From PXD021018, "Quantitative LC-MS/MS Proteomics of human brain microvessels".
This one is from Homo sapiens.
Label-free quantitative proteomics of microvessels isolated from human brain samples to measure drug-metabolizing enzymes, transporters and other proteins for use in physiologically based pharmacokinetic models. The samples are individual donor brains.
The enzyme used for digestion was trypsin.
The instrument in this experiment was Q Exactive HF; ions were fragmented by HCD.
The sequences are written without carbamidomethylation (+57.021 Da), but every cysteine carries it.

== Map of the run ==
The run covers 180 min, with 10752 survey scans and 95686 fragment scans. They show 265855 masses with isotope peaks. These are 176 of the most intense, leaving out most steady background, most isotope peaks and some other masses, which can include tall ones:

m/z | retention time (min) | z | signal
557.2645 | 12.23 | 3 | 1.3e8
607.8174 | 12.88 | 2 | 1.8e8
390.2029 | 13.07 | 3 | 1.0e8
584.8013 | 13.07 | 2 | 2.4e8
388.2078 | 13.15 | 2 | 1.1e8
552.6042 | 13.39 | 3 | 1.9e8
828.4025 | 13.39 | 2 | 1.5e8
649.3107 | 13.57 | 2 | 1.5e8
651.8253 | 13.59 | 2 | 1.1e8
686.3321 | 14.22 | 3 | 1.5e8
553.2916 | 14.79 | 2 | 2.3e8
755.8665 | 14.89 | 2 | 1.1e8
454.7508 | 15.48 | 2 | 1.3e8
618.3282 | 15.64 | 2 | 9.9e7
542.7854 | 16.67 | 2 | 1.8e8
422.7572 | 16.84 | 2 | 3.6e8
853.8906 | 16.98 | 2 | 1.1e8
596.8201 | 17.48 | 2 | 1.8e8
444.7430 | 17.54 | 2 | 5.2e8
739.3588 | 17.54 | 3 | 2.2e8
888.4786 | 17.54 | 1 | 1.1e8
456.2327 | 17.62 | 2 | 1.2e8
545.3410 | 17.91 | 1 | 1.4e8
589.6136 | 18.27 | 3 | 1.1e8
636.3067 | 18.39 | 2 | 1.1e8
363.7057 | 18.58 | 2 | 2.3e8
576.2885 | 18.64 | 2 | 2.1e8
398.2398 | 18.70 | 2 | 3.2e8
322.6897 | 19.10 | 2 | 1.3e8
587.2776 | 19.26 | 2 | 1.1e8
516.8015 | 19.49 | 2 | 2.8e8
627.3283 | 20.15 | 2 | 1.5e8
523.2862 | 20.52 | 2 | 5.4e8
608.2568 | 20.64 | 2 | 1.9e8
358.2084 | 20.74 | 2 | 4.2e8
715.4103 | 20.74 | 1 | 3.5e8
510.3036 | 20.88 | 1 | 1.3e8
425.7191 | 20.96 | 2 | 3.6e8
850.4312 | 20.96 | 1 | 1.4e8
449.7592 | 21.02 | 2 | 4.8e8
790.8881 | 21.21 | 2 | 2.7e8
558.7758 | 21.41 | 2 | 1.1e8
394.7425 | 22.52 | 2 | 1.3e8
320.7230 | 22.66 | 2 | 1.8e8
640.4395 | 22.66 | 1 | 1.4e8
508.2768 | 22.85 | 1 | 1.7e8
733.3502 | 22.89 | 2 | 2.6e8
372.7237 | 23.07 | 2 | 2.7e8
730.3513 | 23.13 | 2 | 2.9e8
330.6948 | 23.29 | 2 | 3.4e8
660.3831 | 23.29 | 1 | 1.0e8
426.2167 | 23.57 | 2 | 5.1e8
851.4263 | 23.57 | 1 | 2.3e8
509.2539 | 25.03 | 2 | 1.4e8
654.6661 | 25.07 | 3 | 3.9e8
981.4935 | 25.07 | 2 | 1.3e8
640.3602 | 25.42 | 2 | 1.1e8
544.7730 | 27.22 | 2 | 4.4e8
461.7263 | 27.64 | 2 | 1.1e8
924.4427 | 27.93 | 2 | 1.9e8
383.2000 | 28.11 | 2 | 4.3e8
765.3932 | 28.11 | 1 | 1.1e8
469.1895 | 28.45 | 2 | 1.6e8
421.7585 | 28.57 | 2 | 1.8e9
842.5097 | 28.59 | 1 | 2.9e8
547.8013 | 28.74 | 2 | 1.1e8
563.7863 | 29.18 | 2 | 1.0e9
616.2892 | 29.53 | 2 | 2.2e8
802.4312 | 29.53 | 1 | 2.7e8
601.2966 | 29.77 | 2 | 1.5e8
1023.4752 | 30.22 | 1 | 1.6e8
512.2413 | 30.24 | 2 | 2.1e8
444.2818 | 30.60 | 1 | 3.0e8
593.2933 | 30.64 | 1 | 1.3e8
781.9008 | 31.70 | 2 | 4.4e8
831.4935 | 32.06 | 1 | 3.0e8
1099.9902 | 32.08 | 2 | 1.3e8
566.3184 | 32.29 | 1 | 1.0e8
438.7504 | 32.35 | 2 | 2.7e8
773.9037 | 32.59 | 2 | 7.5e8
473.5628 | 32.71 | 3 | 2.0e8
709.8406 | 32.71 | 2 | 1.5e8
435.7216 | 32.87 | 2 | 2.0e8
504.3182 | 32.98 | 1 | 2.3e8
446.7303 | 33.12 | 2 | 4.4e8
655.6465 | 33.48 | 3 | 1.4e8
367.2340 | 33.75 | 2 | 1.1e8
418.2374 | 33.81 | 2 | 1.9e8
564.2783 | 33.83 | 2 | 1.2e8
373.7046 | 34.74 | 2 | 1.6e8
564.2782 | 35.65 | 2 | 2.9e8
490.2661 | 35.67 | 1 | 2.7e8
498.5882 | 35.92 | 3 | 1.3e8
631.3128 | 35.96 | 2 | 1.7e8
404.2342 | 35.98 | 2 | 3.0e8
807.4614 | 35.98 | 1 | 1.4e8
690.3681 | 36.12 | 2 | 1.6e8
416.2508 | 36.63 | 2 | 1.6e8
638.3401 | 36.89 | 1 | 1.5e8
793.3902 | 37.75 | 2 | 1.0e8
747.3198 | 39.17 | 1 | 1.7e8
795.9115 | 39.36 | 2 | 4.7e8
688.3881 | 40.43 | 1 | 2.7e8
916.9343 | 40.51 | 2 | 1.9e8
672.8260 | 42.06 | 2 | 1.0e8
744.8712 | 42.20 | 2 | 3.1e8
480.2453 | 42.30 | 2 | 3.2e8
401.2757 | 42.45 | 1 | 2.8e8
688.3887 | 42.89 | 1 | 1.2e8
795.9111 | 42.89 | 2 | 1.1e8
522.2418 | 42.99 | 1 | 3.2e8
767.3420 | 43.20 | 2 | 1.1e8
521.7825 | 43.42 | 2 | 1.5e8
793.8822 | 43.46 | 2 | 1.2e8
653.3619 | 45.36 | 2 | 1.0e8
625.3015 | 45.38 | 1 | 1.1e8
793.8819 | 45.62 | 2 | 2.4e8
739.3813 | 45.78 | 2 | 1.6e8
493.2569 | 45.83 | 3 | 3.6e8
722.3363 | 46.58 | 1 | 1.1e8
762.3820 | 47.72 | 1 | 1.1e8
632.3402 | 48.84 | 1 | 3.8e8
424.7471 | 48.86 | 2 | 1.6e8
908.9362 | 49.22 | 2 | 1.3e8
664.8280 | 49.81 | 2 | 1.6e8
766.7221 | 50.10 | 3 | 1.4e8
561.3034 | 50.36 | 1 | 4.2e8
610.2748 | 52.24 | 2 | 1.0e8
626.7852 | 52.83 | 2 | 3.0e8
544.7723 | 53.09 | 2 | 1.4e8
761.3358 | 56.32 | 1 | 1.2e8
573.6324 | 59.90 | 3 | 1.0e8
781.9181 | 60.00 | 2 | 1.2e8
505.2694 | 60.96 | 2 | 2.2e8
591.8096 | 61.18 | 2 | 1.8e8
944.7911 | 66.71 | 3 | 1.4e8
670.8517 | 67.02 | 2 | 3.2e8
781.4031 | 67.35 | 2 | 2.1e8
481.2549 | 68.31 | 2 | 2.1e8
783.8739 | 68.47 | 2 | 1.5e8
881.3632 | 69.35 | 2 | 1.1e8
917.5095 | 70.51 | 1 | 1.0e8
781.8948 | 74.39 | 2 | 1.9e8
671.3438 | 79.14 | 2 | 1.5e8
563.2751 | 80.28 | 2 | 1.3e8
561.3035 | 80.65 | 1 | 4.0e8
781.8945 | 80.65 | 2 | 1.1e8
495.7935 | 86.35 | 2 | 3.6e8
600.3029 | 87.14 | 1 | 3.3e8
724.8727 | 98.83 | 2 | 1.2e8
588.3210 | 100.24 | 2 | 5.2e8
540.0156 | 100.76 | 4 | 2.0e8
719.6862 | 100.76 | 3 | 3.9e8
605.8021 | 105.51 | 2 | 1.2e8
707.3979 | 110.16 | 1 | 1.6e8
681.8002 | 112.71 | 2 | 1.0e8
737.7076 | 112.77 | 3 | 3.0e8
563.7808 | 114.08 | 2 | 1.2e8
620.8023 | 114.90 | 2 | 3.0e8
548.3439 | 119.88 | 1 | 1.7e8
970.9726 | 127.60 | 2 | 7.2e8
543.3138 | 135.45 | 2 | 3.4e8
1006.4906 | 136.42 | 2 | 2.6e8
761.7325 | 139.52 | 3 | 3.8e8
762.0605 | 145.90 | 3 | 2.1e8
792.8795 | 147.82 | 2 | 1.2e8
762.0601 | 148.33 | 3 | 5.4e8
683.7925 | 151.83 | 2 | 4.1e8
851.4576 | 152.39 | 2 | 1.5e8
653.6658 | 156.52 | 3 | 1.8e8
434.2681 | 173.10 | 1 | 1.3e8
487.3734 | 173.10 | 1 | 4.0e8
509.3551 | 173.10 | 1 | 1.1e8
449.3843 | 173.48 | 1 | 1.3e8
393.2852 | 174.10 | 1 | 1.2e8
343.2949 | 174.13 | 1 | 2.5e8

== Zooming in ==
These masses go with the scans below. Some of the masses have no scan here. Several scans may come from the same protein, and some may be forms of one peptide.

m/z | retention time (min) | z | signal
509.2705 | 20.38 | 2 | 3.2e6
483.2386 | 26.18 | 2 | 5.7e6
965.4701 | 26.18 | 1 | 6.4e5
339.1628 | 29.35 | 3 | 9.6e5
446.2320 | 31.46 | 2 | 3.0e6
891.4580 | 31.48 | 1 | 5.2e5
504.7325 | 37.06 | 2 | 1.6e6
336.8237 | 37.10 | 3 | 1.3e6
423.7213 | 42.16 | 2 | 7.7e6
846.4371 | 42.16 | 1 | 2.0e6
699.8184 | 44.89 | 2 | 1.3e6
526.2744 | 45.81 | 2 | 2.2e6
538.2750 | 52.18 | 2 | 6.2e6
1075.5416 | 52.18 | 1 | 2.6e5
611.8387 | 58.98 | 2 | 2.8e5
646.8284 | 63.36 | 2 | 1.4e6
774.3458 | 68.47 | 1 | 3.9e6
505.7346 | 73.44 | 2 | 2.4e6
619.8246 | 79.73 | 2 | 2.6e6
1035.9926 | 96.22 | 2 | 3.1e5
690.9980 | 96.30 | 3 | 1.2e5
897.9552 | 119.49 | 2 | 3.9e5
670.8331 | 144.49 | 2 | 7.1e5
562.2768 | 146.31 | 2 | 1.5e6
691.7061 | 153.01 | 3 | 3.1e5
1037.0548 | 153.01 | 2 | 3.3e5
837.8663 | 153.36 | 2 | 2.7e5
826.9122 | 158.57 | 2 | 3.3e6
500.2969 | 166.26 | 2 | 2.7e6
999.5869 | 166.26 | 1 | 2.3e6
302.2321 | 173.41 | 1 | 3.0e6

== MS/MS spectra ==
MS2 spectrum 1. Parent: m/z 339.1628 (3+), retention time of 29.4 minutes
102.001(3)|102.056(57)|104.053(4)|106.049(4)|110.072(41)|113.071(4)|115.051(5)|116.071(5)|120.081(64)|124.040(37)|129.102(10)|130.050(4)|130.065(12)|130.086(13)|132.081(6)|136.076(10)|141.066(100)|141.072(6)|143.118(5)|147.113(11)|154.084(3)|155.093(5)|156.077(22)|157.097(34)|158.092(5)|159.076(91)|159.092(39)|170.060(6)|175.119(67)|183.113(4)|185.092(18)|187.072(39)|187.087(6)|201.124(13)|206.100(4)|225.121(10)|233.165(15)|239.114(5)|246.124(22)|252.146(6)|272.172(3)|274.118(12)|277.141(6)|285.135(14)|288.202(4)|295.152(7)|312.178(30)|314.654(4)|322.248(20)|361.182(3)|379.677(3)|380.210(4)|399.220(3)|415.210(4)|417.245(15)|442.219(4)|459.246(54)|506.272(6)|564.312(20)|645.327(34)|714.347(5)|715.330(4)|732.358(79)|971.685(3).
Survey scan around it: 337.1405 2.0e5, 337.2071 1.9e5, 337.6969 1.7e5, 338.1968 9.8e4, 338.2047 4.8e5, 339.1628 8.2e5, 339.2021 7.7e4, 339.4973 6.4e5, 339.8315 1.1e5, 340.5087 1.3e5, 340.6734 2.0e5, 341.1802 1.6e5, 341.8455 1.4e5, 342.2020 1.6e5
Assignments:
- 102.056: Imm-E
- 110.072: Imm-H
- 120.081: Imm-F
- 157.097: internal PS-CO
- 158.092: y1-NH3
- 159.076: a2
- 159.092: Imm-W
- 175.119: y1
- 185.092: internal PS
- 187.072: b2
- 246.124: internal SW-CO
- 274.118: internal SW
- 277.141: y6+++
- 285.135: internal FH
- 295.152: y2-NH3
- 312.178: y2
- 314.654: y4-NH3++
- 415.210: y6++
- 442.219: y3-NH3
- 459.246: y3
- 645.327: y4
- 714.347: y5-H2O
- 715.330: y5-NH3
- 732.358: y5
Possible peptides:
1. GEPSWFHR, probability 99%
From: Transgelin-3 (TAGLN3, Q9UI15)

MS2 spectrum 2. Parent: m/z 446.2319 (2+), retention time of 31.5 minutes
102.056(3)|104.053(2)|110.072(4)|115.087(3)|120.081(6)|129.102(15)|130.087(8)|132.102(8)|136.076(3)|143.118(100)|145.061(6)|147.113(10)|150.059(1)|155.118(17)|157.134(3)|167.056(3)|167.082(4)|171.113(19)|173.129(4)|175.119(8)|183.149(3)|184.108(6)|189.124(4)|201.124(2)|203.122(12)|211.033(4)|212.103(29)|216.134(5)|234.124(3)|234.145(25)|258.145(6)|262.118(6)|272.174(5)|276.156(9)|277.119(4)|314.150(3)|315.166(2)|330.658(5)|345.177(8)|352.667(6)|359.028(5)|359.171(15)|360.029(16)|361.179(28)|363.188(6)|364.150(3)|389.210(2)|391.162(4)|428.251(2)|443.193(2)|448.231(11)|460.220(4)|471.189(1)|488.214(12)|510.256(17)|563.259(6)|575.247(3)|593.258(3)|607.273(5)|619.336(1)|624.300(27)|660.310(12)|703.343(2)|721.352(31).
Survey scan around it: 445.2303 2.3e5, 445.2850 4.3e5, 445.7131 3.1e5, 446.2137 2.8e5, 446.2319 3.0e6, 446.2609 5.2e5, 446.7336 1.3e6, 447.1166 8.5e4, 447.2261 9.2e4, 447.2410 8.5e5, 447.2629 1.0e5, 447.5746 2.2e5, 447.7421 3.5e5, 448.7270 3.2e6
Assignments:
- 102.056: Imm-E
- 120.081: Imm-F
- 129.102: y1-H2O
- 130.087: y1-NH3
- 143.118: a2
- 147.113: y1
- 171.113: b2
- 184.108: internal PN-CO
- 212.103: internal PN
- 216.134: y2-H2O
- 234.124: internal NF-CO
- 234.145: y2
- 262.118: internal NF
- 277.119: internal FE
- 345.177: y3-H2O
- 352.667: y6-NH3++
- 359.171: internal PNF
- 361.179: y6++
- 363.188: y3
- 364.150: internal FES
- 391.162: internal NFE
- 488.214: internal PNFE
- 510.256: y4
- 575.247: internal PNFES
- 607.273: y5-NH3
- 624.300: y5
- 703.343: y6-H2O
- 721.352: y6
Possible peptides:
1. GIPNFESK, probability 99%
From: Tensin-1 (TNS1, Q9HBL0)

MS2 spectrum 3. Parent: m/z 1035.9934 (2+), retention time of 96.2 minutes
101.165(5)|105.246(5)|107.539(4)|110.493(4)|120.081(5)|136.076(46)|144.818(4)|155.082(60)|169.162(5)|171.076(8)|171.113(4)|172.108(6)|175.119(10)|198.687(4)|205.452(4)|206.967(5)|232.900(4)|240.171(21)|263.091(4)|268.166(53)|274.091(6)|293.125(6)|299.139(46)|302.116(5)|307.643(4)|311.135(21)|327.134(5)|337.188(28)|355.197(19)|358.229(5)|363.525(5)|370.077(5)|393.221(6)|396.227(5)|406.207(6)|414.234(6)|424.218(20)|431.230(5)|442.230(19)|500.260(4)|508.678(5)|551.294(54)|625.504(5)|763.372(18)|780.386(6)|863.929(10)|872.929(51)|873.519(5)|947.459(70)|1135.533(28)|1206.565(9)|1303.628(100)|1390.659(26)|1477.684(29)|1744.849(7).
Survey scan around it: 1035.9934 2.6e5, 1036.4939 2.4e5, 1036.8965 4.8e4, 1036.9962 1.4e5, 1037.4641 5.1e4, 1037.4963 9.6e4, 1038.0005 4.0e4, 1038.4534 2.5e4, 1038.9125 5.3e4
Assignments:
- 120.081: Imm-F
- 136.076: Imm-Y
- 155.082: internal PG
- 171.113: internal GL
- 175.119: y1
- 268.166: internal PGL
- 299.139: a2
- 327.134: b2
- 355.197: internal PGLS
- 393.221: y3
- 431.230: internal YPGL
- 442.230: internal PGLSS
- 551.294: y5
- 763.372: y7
- 863.929: y18-H2O++
- 872.929: y18++
- 947.459: y9
- 1135.533: y11
- 1206.565: y12
- 1303.628: y13
- 1390.659: y14
- 1477.684: y15
- 1744.849: y18
Possible peptides:
1. YYPGLSSPATSPSPDSAAFR, probability 99%
From: Tensin-1 (TNS1, Q9HBL0)

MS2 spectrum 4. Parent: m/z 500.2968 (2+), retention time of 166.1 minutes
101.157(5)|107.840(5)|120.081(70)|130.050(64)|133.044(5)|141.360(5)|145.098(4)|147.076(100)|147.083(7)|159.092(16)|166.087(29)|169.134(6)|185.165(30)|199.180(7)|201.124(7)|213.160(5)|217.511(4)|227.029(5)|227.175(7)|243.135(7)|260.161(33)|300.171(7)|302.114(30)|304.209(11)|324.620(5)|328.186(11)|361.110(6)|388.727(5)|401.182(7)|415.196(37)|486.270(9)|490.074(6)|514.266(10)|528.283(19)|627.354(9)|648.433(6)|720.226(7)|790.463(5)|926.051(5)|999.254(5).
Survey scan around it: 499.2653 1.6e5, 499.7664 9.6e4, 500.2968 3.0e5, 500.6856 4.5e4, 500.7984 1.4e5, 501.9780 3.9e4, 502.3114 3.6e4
Assignments:
- 130.050: y1-NH3
- 147.076: y1
- 159.092: Imm-W
- 185.165: a2
- 199.180: internal II-CO
- 213.160: b2
- 227.175: internal II
- 243.135: y2-NH3
- 260.161: y2
- 300.171: internal WI
- 302.114: internal DW
- 328.186: b3
- 401.182: internal VDW
- 415.196: internal DWI
- 486.270: a4
- 514.266: b4
- 528.283: internal DWII
- 627.354: b5
Possible peptides:
1. LVDWIILQ, probability 99%
From: Transgelin-3 (TAGLN3, Q9UI15)

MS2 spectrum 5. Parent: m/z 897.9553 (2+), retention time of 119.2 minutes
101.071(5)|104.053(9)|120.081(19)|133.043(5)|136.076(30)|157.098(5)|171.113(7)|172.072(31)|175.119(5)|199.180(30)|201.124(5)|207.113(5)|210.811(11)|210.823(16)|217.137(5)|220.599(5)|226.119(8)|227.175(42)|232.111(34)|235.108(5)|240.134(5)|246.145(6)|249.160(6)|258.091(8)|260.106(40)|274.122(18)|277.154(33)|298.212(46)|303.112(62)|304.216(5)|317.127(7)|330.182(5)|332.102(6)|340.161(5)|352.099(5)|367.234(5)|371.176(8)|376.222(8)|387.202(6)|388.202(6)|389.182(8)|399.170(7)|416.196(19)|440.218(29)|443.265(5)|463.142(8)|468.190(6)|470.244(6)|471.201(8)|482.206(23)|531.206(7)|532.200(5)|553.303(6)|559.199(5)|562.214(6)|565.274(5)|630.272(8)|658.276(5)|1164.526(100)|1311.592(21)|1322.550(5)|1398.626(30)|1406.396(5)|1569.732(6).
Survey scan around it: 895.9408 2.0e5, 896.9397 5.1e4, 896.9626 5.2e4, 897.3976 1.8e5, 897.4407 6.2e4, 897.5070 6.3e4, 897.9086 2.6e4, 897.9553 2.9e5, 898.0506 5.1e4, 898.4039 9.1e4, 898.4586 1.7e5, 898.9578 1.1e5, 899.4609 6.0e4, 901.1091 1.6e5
Assignments:
- 120.081: Imm-F
- 175.119: y1
- 199.180: a2
- 227.175: b2
- 298.212: b3
- 565.274: y4
- 1164.526: y10
- 1311.592: y11
- 1398.626: y12
Possible peptides:
1. IIAVSFPSTANEENFR, probability 90%
From: Tensin-1 (TNS1, Q9HBL0)

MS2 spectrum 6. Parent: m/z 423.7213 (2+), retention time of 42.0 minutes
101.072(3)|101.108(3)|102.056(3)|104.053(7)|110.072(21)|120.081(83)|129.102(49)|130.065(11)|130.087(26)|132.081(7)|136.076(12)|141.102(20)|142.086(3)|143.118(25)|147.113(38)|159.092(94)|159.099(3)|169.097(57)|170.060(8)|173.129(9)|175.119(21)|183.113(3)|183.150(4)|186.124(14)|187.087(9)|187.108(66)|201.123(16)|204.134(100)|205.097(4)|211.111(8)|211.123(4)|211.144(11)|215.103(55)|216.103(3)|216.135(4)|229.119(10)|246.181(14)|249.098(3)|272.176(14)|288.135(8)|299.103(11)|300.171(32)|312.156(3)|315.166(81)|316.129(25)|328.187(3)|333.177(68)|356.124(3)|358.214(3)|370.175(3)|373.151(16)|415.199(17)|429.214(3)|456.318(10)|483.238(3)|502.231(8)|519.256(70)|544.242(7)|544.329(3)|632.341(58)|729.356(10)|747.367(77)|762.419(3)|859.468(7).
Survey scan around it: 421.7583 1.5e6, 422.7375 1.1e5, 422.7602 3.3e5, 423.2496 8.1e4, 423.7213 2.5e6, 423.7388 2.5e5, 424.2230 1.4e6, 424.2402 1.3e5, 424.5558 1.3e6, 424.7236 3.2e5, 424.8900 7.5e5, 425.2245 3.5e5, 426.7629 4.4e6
Assignments:
- 101.108: Imm-K
- 102.056: Imm-E
- 129.102: y1-H2O
- 130.087: y1-NH3
- 147.113: y1
- 159.092: Imm-W
- 186.124: y2-H2O
- 187.108: a2
- 201.123: internal DL-CO
- 204.134: y2
- 215.103: b2
- 229.119: internal DL
- 272.176: internal LW-CO
- 288.135: internal WE-CO
- 300.171: internal LW
- 315.166: y3-H2O
- 316.129: internal WE
- 328.187: b3
- 333.177: y3
- 373.151: internal WEG
- 415.199: internal DLW
- 429.214: internal LWE
- 502.231: y4-NH3
- 519.256: y4
- 544.242: internal DLWE
- 632.341: y5
- 729.356: y6-H2O
- 747.367: y6
Possible peptides:
1. VDLWEGK, probability 99%
From: Transgelin-3 (TAGLN3, Q9UI15) (or a close relative)

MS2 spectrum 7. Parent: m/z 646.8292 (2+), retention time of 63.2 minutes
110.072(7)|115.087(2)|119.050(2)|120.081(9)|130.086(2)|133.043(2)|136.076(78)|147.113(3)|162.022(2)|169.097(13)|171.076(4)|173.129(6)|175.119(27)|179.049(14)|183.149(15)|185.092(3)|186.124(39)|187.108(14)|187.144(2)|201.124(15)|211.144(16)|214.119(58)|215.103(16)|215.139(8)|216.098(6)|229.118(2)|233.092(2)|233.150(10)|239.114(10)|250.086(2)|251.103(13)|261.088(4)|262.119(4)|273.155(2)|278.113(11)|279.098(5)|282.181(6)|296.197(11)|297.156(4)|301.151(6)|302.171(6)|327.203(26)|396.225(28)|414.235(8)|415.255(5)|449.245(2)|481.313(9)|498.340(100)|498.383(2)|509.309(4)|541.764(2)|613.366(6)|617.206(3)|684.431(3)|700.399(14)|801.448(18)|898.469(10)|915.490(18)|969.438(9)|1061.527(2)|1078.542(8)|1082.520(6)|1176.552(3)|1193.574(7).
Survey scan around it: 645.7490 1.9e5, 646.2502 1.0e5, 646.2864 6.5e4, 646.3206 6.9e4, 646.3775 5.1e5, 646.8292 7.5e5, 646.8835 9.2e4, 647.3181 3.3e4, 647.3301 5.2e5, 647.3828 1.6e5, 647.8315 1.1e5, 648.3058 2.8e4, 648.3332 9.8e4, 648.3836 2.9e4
Assignments:
- 136.076: Imm-Y
- 175.119: y1
- 183.149: internal PL-CO
- 187.108: a2
- 211.144: internal PL
- 215.103: b2
- 216.098: internal NT
- 251.103: internal DY-CO
- 278.113: internal YN
- 279.098: internal DY
- 449.245: y8-H2O++
- 481.313: y4-NH3
- 498.340: y4
- 613.366: y5
- 700.399: y6
- 801.448: y7
- 898.469: y8-NH3
- 915.490: y8
- 1061.527: y9-NH3
- 1176.552: y10-NH3
- 1193.574: y10
Possible peptides:
1. VDYNTSDPLIR, probability 99%
From: Tensin-1 (TNS1, Q9HBL0)

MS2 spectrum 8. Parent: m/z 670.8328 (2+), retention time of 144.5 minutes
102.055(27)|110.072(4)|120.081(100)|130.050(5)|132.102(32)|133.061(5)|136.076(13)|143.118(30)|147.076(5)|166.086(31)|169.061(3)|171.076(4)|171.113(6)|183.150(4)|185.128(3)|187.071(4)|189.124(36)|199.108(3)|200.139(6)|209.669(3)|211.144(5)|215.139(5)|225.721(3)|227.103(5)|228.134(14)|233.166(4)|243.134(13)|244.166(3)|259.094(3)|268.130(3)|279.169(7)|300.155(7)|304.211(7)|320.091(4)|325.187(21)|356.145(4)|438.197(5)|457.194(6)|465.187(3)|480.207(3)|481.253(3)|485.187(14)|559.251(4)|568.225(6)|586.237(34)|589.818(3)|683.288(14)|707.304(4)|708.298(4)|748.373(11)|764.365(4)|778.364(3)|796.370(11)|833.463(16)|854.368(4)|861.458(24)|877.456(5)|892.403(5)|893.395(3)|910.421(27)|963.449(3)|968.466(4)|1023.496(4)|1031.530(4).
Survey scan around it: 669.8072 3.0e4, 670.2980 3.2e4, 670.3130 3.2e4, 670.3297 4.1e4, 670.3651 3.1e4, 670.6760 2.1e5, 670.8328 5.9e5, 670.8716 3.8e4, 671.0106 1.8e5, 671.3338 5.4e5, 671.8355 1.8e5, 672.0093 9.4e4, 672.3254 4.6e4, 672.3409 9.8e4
Assignments:
- 102.055: Imm-E
- 132.102: y1
- 171.113: a2
- 189.124: y2
- 199.108: b2
- 300.155: a3
- 325.187: internal PLN
- 356.145: internal PEE
- 457.194: b4
- 485.187: internal PEEE
- 568.225: b5-H2O
- 586.237: b5
- 683.288: b6
- 778.364: b7-H2O
- 796.370: b7
- 892.403: b8-H2O
- 893.395: b8-NH3
- 910.421: b8
- 1023.496: b9
Possible peptides:
1. TPEEEPLNLEGL, probability 99%
From: Tensin-1 (TNS1, Q9HBL0)

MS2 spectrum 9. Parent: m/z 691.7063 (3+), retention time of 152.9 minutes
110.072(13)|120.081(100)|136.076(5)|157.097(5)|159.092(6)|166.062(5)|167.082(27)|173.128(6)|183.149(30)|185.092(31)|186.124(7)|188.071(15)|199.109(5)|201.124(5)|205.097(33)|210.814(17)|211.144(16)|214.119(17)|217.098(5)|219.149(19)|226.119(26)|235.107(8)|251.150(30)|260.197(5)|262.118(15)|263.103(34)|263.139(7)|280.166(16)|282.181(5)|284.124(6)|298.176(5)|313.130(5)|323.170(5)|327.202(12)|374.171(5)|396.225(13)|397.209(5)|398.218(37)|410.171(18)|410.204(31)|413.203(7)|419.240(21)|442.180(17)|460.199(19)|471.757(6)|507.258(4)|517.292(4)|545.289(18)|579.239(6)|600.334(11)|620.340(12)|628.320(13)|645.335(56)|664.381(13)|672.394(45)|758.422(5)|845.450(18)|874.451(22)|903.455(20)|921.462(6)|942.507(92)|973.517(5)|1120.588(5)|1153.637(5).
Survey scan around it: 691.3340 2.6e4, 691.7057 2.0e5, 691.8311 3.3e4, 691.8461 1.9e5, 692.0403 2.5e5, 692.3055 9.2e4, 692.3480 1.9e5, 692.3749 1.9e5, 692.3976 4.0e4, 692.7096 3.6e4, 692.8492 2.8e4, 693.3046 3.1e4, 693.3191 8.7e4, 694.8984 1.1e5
Assignments:
- 120.081: Imm-F
- 157.097: a2
- 167.082: b2-H2O
- 173.128: internal SL-CO
- 183.149: internal PL-CO
- 185.092: b2
- 199.109: internal TP
- 201.124: internal SL
- 211.144: internal PL
- 226.119: internal PQ
- 280.166: internal IPS-H2O
- 282.181: internal PLA
- 298.176: internal IPS
- 323.170: y5++
- 374.171: internal PEF
- 410.204: b4
- 419.240: y3
- 471.757: y8++
- 507.258: b5
- 620.340: b6
- 645.335: y5
- 758.422: y6
- 845.450: y7
- 903.455: b9-H2O
- 921.462: b9
- 942.507: y8
Possible peptides:
1. PSPQPLAETPIPSLPEFPR, probability 99%
From: Tensin-1 (TNS1, Q9HBL0)

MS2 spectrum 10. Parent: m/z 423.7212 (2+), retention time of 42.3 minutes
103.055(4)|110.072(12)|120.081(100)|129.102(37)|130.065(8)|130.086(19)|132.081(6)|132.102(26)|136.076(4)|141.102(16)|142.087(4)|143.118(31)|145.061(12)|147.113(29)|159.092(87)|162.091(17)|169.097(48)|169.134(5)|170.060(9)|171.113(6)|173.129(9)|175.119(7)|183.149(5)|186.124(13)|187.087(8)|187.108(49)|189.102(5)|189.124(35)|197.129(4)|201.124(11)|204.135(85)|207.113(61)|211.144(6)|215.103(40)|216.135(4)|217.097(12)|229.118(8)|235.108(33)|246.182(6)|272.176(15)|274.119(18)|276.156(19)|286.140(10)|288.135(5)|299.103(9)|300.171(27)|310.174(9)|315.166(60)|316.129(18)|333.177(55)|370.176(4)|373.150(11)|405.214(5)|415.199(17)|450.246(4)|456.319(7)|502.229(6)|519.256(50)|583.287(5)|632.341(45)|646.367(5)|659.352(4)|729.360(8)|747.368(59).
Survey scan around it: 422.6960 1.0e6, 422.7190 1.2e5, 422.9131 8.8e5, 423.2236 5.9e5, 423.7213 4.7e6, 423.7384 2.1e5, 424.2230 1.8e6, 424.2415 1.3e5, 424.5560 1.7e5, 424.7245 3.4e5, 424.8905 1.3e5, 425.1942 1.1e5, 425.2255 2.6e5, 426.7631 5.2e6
The same precursor as scan 6 and at about the same time. Recurring here: scan 6's b2, y1, y2, y3, y4, y5 and y6.
Assignments:
- 129.102: y1-H2O
- 130.086: y1-NH3
- 147.113: y1
- 159.092: Imm-W
- 186.124: y2-H2O
- 187.108: a2
- 201.124: internal DL-CO
- 204.135: y2
- 215.103: b2
- 229.118: internal DL
- 272.176: internal LW-CO
- 288.135: internal WE-CO
- 300.171: internal LW
- 310.174: b3-H2O
- 315.166: y3-H2O
- 316.129: internal WE
- 333.177: y3
- 373.150: internal WEG
- 415.199: internal DLW
- 502.229: y4-NH3
- 519.256: y4
- 632.341: y5
- 729.360: y6-H2O
- 747.368: y6
Possible peptides:
1. VDLWEGK, probability 99%
From: Transgelin-3 (TAGLN3, Q9UI15) (or a close relative)

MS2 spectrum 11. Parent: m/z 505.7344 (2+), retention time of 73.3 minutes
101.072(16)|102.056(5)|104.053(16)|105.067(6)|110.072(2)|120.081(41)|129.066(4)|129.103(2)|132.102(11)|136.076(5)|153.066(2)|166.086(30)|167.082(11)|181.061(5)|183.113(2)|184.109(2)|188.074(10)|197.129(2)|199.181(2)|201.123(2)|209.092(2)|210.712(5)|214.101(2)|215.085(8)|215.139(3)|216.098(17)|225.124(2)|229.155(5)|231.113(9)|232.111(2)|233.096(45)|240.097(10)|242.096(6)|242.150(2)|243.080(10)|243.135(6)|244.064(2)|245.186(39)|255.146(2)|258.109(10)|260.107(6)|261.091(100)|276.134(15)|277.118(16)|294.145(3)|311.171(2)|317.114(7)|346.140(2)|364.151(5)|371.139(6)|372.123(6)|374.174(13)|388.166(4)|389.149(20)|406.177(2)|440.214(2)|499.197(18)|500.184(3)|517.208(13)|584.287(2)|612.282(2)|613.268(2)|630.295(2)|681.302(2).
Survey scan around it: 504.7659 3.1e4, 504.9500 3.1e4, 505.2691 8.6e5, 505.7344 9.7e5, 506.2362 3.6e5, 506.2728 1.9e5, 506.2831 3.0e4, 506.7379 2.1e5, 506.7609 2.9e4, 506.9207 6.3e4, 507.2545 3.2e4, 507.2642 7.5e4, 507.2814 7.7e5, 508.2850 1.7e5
Assignments:
- 101.072: a1
- 102.056: Imm-E
- 104.053: Imm-M
- 120.081: Imm-F
- 166.086: y1
- 232.111: a2
- 242.096: b2-H2O
- 243.080: b2-NH3
- 260.107: b2
- 276.134: y2-H2O
- 277.118: y2-NH3
- 294.145: y2
- 364.151: y3-NH3
- 371.139: b3-H2O
- 372.123: b3-NH3
- 389.149: b3
- 499.197: b4-H2O
- 500.184: b4-NH3
- 517.208: b4
- 612.282: b5-H2O
- 613.268: b5-NH3
- 630.295: b5
Possible peptides:
1. QMEQISQF, probability 99%
From: Transgelin-3 (TAGLN3, Q9UI15) (or a close relative)

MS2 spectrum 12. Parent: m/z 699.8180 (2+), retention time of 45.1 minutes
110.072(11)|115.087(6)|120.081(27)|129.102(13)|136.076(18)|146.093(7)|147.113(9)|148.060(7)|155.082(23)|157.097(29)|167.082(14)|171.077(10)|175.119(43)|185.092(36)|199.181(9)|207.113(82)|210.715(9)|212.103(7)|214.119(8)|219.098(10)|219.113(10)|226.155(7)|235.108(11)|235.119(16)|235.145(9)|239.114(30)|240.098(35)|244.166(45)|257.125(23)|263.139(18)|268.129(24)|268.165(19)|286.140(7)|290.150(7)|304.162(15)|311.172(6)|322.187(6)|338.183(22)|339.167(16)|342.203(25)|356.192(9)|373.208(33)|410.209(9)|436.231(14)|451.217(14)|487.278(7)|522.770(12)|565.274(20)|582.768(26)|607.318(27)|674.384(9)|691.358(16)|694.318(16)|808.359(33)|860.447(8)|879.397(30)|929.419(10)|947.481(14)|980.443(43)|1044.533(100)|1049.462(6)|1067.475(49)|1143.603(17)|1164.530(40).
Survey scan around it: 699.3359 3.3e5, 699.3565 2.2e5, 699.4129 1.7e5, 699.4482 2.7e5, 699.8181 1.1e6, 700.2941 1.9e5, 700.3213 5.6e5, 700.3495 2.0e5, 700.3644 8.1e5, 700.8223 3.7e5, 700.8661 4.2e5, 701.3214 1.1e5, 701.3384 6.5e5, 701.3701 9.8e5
Against scan 5, this peptide measures about 396.27 Da lighter. Shared peaks include that scan's y1, y4 and y10.
Assignments:
- 120.081: Imm-F
- 175.119: y1
- 207.113: a2
- 235.108: b2
- 268.129: internal PST-H2O
- 286.140: internal PST
- 322.187: y2
- 436.231: y3
- 565.274: y4
- 582.768: y10++
- 694.318: y5
- 808.359: y6
- 879.397: y7
- 980.443: y8
- 1049.462: y9-H2O
- 1067.475: y9
- 1164.530: y10
Possible peptides:
1. SFPSTANEENFR, probability 99%
From: Tensin-1 (TNS1, Q9HBL0)

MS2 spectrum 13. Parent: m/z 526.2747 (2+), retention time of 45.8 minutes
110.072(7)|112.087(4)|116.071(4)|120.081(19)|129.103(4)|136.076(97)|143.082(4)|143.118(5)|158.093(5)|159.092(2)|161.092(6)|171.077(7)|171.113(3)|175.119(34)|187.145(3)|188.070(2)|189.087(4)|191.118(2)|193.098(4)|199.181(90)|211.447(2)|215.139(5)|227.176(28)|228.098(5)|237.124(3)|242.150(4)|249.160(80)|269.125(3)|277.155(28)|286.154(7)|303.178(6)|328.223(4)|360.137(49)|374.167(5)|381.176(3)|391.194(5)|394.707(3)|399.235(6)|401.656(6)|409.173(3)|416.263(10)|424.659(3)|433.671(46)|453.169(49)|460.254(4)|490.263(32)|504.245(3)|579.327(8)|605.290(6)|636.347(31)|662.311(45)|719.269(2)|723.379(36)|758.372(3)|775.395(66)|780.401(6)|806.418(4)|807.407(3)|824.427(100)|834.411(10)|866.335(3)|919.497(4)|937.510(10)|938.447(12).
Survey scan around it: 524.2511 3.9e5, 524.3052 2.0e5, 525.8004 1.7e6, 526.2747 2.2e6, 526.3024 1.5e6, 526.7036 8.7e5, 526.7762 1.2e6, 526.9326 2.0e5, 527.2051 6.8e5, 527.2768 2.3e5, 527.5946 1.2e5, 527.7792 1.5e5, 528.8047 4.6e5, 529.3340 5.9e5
Assignments:
- 112.087: Imm-R-NH3
- 136.076: Imm-Y
- 143.118: internal LG-CO
- 158.093: y1-NH3
- 171.113: internal LG
- 175.119: y1
- 237.124: y4-NH3++
- 249.160: a2
- 277.155: b2
- 286.154: y2-H2O
- 374.167: y3-NH3
- 391.194: y3
- 490.263: y4
- 605.290: y5
- 662.311: y6
- 758.372: y7-NH3
- 775.395: y7
Possible peptides:
1. LYLGDVSER, probability 99%
From: Coatomer subunit alpha (COPA, P53621)

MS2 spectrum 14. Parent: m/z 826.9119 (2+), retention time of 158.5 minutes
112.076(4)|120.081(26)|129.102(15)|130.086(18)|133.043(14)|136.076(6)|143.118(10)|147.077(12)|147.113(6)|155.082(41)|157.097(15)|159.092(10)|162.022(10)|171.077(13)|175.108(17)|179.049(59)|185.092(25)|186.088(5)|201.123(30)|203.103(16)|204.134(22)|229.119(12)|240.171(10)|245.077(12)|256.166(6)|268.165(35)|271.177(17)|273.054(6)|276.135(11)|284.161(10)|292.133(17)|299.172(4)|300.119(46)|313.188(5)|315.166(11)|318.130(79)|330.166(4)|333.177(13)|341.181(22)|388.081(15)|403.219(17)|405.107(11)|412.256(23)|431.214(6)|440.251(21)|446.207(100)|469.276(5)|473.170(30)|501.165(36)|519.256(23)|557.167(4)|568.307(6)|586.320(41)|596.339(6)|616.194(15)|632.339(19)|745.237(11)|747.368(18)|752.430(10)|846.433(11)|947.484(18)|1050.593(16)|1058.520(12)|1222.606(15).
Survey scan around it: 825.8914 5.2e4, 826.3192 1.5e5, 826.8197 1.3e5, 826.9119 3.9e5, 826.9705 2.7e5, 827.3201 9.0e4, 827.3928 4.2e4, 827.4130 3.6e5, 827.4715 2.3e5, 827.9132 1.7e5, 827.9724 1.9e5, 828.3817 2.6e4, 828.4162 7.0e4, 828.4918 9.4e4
Relative to scan 6, the neutral mass is about 806.38 Da heavier. The peaks in common include scan 6's y1, y2, y3, y4, y5 and y6.
Assignments:
- 120.081: Imm-F
- 129.102: y1-H2O
- 130.086: y1-NH3
- 147.113: y1
- 159.092: Imm-W
- 175.108: a2
- 185.092: b2-H2O
- 203.103: b2
- 204.134: y2
- 300.119: b3-H2O
- 315.166: y3-H2O
- 318.130: b3
- 330.166: internal TDI
- 333.177: y3
- 403.219: a4
- 431.214: b4
- 519.256: y4
- 632.339: y5
- 747.368: y6
- 846.433: y7
- 947.484: y8
- 1058.520: y9-NH3
- 1222.606: y10
Possible peptides:
1. TTDIFQTVDLWEGK, probability 99%
From: Transgelin-3 (TAGLN3, Q9UI15) (or a close relative)

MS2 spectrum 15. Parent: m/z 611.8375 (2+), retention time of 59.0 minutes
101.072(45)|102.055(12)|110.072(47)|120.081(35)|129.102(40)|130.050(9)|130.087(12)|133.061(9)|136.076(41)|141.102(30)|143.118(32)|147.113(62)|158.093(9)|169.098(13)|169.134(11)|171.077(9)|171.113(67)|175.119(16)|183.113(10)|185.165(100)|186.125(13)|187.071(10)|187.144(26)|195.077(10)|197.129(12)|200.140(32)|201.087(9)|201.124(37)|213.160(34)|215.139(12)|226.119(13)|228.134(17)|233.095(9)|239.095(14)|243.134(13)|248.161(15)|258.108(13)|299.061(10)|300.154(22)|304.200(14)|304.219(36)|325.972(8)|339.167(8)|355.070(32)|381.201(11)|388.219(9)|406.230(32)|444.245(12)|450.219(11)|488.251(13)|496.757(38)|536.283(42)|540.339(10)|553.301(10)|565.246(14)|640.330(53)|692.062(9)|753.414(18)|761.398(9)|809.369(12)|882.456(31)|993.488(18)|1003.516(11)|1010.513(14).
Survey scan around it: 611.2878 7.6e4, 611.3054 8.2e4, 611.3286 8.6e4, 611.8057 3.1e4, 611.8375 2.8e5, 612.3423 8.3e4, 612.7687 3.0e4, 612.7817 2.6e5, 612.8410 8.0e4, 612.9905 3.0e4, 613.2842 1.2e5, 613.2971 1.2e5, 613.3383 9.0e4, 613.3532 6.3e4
Assignments:
- 101.072: Imm-Q
- 102.055: Imm-E
- 120.081: Imm-F
- 129.102: y1-H2O
- 130.087: y1-NH3
- 147.113: y1
- 185.165: a2
- 213.160: b2
- 248.161: y2
- 388.219: y4-H2O
- 406.230: y4
- 496.757: y9-H2O++
- 553.301: y5
- 640.330: y6
- 753.414: y7
- 882.456: y8
- 993.488: y9-NH3
- 1010.513: y9
Possible peptides:
1. LVQEISFGTTK, probability 99%
From: T-complex protein 1 subunit epsilon (CCT5, P48643)

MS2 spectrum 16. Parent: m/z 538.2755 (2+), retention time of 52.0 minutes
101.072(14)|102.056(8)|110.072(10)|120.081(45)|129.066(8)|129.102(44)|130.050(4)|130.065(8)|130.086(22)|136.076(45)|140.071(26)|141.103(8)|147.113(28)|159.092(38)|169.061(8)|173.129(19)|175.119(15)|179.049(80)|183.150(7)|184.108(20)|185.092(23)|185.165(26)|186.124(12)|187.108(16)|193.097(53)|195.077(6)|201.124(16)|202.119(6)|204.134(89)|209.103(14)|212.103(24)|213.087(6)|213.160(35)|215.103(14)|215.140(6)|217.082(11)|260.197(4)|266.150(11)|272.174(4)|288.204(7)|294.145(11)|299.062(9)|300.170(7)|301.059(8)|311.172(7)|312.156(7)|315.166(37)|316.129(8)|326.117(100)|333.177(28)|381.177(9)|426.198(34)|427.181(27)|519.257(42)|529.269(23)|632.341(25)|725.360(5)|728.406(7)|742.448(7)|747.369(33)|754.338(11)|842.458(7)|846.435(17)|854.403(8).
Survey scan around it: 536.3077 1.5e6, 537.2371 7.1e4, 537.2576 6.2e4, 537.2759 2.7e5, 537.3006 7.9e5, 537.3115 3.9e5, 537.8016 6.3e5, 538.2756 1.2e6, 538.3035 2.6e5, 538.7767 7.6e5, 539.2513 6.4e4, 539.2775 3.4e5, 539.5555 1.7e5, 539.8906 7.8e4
Relative to scan 6, this peptide measures about 229.11 Da heavier. Shared peaks include that scan's y1, y2, y3, y4, y5 and y6.
Assignments:
- 101.072: a1
- 102.056: Imm-E
- 129.102: y1-H2O
- 130.086: y1-NH3
- 147.113: y1
- 159.092: Imm-W
- 173.129: internal TV-CO
- 186.124: y2-H2O
- 187.108: y2-NH3
- 201.124: internal TV
- 202.119: a2
- 204.134: y2
- 212.103: b2-H2O
- 213.087: b2-NH3
- 215.103: internal VD
- 272.174: internal LW-CO
- 300.170: internal LW
- 311.172: b3-H2O
- 312.156: b3-NH3
- 315.166: y3-H2O
- 316.129: internal WE
- 333.177: y3
- 426.198: b4-H2O
- 427.181: b4-NH3
- 519.257: y4
- 529.269: precursor-H2O++
- 632.341: y5
- 725.360: b6-H2O
- 747.369: y6
- 846.435: y7
- 854.403: b7-H2O
Possible peptides:
1. QTVDLWEGK, probability 99%
From: Transgelin-3 (TAGLN3, Q9UI15) (or a close relative)

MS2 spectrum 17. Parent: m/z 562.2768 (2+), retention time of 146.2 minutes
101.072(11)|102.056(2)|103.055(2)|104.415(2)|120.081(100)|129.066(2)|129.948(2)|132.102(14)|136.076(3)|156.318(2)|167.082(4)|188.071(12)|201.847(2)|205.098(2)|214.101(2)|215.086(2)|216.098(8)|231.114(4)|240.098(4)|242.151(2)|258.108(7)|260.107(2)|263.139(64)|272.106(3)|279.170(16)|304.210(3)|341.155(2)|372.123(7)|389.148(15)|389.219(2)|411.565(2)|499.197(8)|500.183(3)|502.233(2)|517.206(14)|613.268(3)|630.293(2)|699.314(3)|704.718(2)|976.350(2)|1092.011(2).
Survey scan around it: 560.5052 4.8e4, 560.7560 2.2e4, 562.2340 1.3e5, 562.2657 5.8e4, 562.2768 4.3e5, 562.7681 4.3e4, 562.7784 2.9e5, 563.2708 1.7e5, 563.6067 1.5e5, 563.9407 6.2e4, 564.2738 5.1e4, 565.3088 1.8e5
Compared with scan 11, the neutral mass is about 113.08 Da heavier. Recurring here: that scan's b2, b3, b4 and b5. Moved by the same mass: that scan's y1 to 279.170 (y2 here).
Assignments:
- 101.072: a1
- 102.056: Imm-E
- 120.081: Imm-F
- 132.102: y1
- 216.098: internal SQ
- 240.098: internal EQ-H2O
- 242.151: internal QI
- 258.108: internal EQ
- 260.107: b2
- 279.170: y2
- 372.123: b3-NH3
- 389.148: b3
- 389.219: y3-H2O
- 499.197: b4-H2O
- 500.183: b4-NH3
- 502.233: internal MEQI
- 517.206: b4
- 613.268: b5-NH3
- 630.293: b5
- 699.314: b6-H2O
Possible peptides:
1. QMEQISQFL, probability 99%
From: Transgelin-3 (TAGLN3, Q9UI15) (or a close relative)

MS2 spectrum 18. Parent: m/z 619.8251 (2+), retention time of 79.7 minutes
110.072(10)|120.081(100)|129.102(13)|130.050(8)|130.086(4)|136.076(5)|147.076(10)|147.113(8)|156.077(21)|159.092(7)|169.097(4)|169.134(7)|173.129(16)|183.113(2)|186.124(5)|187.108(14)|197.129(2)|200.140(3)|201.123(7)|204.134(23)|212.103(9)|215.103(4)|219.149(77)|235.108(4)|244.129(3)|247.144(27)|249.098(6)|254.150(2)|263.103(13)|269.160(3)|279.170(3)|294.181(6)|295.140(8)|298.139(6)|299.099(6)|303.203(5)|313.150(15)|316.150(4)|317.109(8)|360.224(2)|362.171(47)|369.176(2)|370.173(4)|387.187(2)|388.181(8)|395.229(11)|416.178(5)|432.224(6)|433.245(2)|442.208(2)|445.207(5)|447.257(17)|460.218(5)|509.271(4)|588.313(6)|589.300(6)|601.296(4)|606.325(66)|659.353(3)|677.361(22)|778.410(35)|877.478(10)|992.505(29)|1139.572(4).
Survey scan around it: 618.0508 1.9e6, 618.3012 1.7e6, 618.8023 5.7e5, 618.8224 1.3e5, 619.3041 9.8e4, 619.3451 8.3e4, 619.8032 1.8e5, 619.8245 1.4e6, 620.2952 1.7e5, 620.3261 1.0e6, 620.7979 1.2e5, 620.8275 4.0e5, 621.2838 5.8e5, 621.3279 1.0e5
Assignments:
- 120.081: Imm-F
- 129.102: y1-H2O
- 130.086: y1-NH3
- 147.113: y1
- 169.097: internal AP
- 173.129: internal VT-CO
- 183.113: internal VT-H2O
- 187.108: internal DV-CO
- 201.123: internal VT
- 212.103: internal PN
- 215.103: internal DV
- 219.149: a2
- 235.108: internal FD-CO
- 247.144: b2
- 263.103: internal FD
- 294.181: y2
- 295.140: internal PNT-H2O
- 298.139: internal DVT-H2O
- 313.150: internal PNT
- 316.150: internal DVT
- 362.171: b3
- 387.187: internal DVTA
- 395.229: y3
- 460.218: internal PNTF
- 509.271: y4
- 588.313: y5-H2O
- 589.300: y5-NH3
- 606.325: y5
- 659.353: y6-H2O
- 677.361: y6
- 778.410: y7
- 877.478: y8
- 992.505: y9
- 1139.572: y10
Possible peptides:
1. VFDVTAPNTFK, probability 99%
From: Ras-related protein Rab-7a (RAB7A, P51149)

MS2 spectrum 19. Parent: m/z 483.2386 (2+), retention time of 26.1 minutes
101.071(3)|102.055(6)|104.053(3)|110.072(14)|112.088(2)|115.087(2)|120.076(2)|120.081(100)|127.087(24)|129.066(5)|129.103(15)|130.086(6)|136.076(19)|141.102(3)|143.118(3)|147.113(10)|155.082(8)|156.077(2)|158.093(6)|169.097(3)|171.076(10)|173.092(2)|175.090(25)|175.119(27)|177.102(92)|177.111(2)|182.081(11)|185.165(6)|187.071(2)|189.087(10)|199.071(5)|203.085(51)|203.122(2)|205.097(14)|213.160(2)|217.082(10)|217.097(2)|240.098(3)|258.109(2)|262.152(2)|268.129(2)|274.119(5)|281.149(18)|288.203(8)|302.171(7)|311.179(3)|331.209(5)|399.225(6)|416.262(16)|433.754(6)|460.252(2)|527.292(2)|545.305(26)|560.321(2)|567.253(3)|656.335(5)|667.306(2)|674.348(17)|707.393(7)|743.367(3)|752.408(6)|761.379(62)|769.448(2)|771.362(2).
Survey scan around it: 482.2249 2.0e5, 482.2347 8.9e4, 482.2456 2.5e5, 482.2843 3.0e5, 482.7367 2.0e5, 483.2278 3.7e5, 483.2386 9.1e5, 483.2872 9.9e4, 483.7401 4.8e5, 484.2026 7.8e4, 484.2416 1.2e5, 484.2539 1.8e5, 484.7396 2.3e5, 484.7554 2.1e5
Assignments:
- 101.071: Imm-Q
- 102.055: Imm-E
- 112.088: Imm-R-NH3
- 120.081: Imm-F
- 158.093: y1-NH3
- 175.119: y1
- 177.102: a2
- 189.087: internal SE-CO
- 199.071: internal SE-H2O
- 205.097: b2
- 217.082: internal SE
- 240.098: internal EQ-H2O
- 258.109: internal EQ
- 274.119: b3-H2O
- 288.203: y2
- 416.262: y3
- 527.292: y4-H2O
- 545.305: y4
- 656.335: y5-H2O
- 674.348: y5
- 743.367: y6-H2O
- 761.379: y6
Possible peptides:
1. GFSEEQLR, probability 99%
From: Transgelin-3 (TAGLN3, Q9UI15)

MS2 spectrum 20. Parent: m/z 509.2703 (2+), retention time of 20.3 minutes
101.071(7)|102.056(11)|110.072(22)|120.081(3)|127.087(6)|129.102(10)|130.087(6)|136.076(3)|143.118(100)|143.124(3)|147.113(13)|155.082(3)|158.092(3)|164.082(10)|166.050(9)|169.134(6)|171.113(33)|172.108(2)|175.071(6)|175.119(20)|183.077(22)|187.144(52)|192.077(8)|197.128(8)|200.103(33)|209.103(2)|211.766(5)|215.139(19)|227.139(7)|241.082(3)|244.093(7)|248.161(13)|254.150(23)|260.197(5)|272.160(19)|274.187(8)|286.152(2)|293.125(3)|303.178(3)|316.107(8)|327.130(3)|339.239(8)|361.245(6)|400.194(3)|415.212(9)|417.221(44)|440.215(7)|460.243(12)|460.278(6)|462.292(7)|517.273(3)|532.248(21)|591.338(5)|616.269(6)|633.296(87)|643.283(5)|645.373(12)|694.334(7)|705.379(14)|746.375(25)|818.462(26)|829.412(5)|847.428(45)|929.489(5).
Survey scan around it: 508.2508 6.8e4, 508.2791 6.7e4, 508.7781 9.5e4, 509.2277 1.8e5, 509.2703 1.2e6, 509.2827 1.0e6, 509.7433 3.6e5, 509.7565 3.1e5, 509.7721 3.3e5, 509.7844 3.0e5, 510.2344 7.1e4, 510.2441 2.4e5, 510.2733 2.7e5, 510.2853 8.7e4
Assignments:
- 101.071: Imm-Q
- 143.118: a2
- 158.092: y1-NH3
- 171.113: b2
- 175.119: y1
- 187.144: internal IT-CO
- 197.128: internal IT-H2O
- 215.139: internal IT
- 254.150: b3-H2O
- 272.160: b3
- 286.152: y2-NH3
- 303.178: y2
- 400.194: y3-NH3
- 415.212: y7-H2O++
- 417.221: y3
- 532.248: y4
- 616.269: y5-NH3
- 633.296: y5
- 746.375: y6
- 829.412: y7-H2O
- 847.428: y7
Possible peptides:
1. GITLTDNQR, probability 99%
From: Tensin-1 (TNS1, Q9HBL0) (or a close relative)

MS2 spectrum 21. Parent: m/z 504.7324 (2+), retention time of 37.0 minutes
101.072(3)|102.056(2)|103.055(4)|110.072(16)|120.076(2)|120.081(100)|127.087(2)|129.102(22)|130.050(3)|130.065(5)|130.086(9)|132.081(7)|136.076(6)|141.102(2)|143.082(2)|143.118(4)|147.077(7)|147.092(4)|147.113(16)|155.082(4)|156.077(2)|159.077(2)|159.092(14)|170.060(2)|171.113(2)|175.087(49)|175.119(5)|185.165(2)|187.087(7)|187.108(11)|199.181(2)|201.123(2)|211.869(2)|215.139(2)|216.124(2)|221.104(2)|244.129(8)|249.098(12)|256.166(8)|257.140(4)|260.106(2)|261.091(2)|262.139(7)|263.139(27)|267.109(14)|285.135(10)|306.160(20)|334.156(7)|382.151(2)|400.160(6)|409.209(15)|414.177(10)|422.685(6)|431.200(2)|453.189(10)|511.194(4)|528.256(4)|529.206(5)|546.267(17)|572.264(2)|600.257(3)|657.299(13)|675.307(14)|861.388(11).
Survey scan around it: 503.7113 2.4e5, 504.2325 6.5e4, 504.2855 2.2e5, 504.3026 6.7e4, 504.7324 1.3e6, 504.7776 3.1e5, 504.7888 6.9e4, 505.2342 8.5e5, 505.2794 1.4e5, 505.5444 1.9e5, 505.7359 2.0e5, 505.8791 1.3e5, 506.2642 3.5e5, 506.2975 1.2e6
Assignments:
- 102.056: Imm-E
- 110.072: Imm-H
- 120.081: Imm-F
- 129.102: y1-H2O
- 130.086: y1-NH3
- 147.113: y1
- 159.092: Imm-W
- 244.129: y2-H2O
- 249.098: internal EH-H2O
- 257.140: internal HF-CO
- 262.139: y2
- 267.109: internal EH
- 285.135: internal HF
- 306.160: a2
- 334.156: b2
- 400.160: internal HFD
- 409.209: y3
- 414.177: internal EHF
- 422.685: y6-NH3++
- 431.200: y6++
- 453.189: internal WEH
- 528.256: y4-H2O
- 529.206: internal EHFD
- 546.267: y4
- 572.264: a4
- 600.257: b4
- 657.299: y5-H2O
- 675.307: y5
- 861.388: y6
Possible peptides:
1. FWEHFDK, probability 99%
From: Elongation factor 1-gamma (EEF1G, P26641)

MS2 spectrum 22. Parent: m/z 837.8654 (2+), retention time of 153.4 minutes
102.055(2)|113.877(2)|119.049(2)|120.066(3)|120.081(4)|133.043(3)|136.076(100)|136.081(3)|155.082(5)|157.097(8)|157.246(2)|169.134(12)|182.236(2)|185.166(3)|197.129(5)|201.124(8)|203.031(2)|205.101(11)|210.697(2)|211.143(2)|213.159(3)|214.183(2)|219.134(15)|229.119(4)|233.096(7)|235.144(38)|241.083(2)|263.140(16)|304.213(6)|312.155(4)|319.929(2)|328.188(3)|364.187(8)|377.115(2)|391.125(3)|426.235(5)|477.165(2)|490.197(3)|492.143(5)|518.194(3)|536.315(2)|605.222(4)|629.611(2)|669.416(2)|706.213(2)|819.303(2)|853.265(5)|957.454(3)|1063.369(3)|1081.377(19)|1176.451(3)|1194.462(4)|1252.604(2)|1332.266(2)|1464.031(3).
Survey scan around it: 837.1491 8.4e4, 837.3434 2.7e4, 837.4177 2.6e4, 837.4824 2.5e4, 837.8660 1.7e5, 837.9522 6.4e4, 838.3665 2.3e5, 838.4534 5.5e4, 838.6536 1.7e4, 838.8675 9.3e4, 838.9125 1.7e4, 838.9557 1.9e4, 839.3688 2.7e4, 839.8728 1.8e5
Assignments:
- 102.055: y1-H2O
- 120.066: y1
- 133.043: Imm-C(cam)
- 136.076: Imm-Y
- 185.166: internal LV-CO
- 201.124: y2-H2O
- 205.101: a2
- 213.159: internal LV
- 219.134: y2
- 229.119: internal LD
- 233.096: b2
- 235.144: internal VY-CO
- 263.140: internal VY
- 328.188: internal DLV
- 364.187: y3-H2O
- 377.115: internal SCE
- 477.165: b4
- 490.197: internal SCEL
- 492.143: internal EDSC
- 518.194: internal CELD
- 706.213: b6-H2O
- 853.265: b7
- 1063.369: b9-H2O
- 1081.377: b9
- 1176.451: b10-H2O
- 1194.462: b10
Possible peptides:
1. TMEDSCELDLVYVT, probability 99%
From: Tensin-1 (TNS1, Q9HBL0)

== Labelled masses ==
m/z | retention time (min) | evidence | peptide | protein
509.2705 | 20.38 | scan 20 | GITLTDNQR | TNS1 (or a close relative)
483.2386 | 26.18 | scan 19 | GFSEEQLR | TAGLN3
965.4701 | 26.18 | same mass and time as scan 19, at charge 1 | GFSEEQLR | TAGLN3
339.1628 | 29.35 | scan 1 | GEPSWFHR | TAGLN3
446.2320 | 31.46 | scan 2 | GIPNFESK | TNS1
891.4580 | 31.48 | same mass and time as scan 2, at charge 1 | GIPNFESK | TNS1
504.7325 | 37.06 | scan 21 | FWEHFDK | EEF1G
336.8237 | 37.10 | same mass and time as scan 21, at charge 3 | FWEHFDK | EEF1G
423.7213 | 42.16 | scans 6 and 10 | VDLWEGK | TAGLN3 (or a close relative)
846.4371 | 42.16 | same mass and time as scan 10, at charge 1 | VDLWEGK | TAGLN3 (or a close relative)
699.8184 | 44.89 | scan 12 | SFPSTANEENFR | TNS1
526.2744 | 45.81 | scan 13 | LYLGDVSER | COPA
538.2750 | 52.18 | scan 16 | QTVDLWEGK | TAGLN3 (or a close relative)
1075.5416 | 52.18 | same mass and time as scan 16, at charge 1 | QTVDLWEGK | TAGLN3 (or a close relative)
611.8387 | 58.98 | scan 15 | LVQEISFGTTK | CCT5
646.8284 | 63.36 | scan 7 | VDYNTSDPLIR | TNS1
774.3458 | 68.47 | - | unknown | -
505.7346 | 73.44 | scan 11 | QMEQISQF | TAGLN3 (or a close relative)
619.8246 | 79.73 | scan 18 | VFDVTAPNTFK | RAB7A
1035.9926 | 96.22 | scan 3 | YYPGLSSPATSPSPDSAAFR | TNS1
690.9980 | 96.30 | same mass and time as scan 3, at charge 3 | YYPGLSSPATSPSPDSAAFR | TNS1
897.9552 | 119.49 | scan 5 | IIAVSFPSTANEENFR | TNS1
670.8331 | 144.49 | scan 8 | TPEEEPLNLEGL | TNS1
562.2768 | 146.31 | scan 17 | QMEQISQFL | TAGLN3 (or a close relative)
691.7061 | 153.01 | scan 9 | PSPQPLAETPIPSLPEFPR | TNS1
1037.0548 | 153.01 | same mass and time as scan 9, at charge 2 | PSPQPLAETPIPSLPEFPR | TNS1
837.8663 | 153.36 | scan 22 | TMEDSCELDLVYVT | TNS1
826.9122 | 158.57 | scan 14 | TTDIFQTVDLWEGK | TAGLN3 (or a close relative)
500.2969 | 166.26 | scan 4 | LVDWIILQ | TAGLN3
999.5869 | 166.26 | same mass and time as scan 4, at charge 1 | LVDWIILQ | TAGLN3
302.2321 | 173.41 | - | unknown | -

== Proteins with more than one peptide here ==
- Scans 1, 4, 6, 10, 11, 14, 16, 17 and 19: 8 peptides of Transgelin-3 (TAGLN3, Q9UI15). These scans cover residues 30-37, 89-97, 107-120, 146-153 and 161-168 of its 199 residues. 5 of the peptides could also come from a close relative.
- Scans 2, 3, 5, 7, 8, 9, 12, 20 and 22: 9 peptides of Tensin-1 (TNS1, Q9HBL0). These scans cover residues 131-144, 147-162, 318-325, 450-460, 805-823, 985-996, 1463-1482 and 1749-1757 of its 1839 residues. 1 of the peptides could also come from a close relative.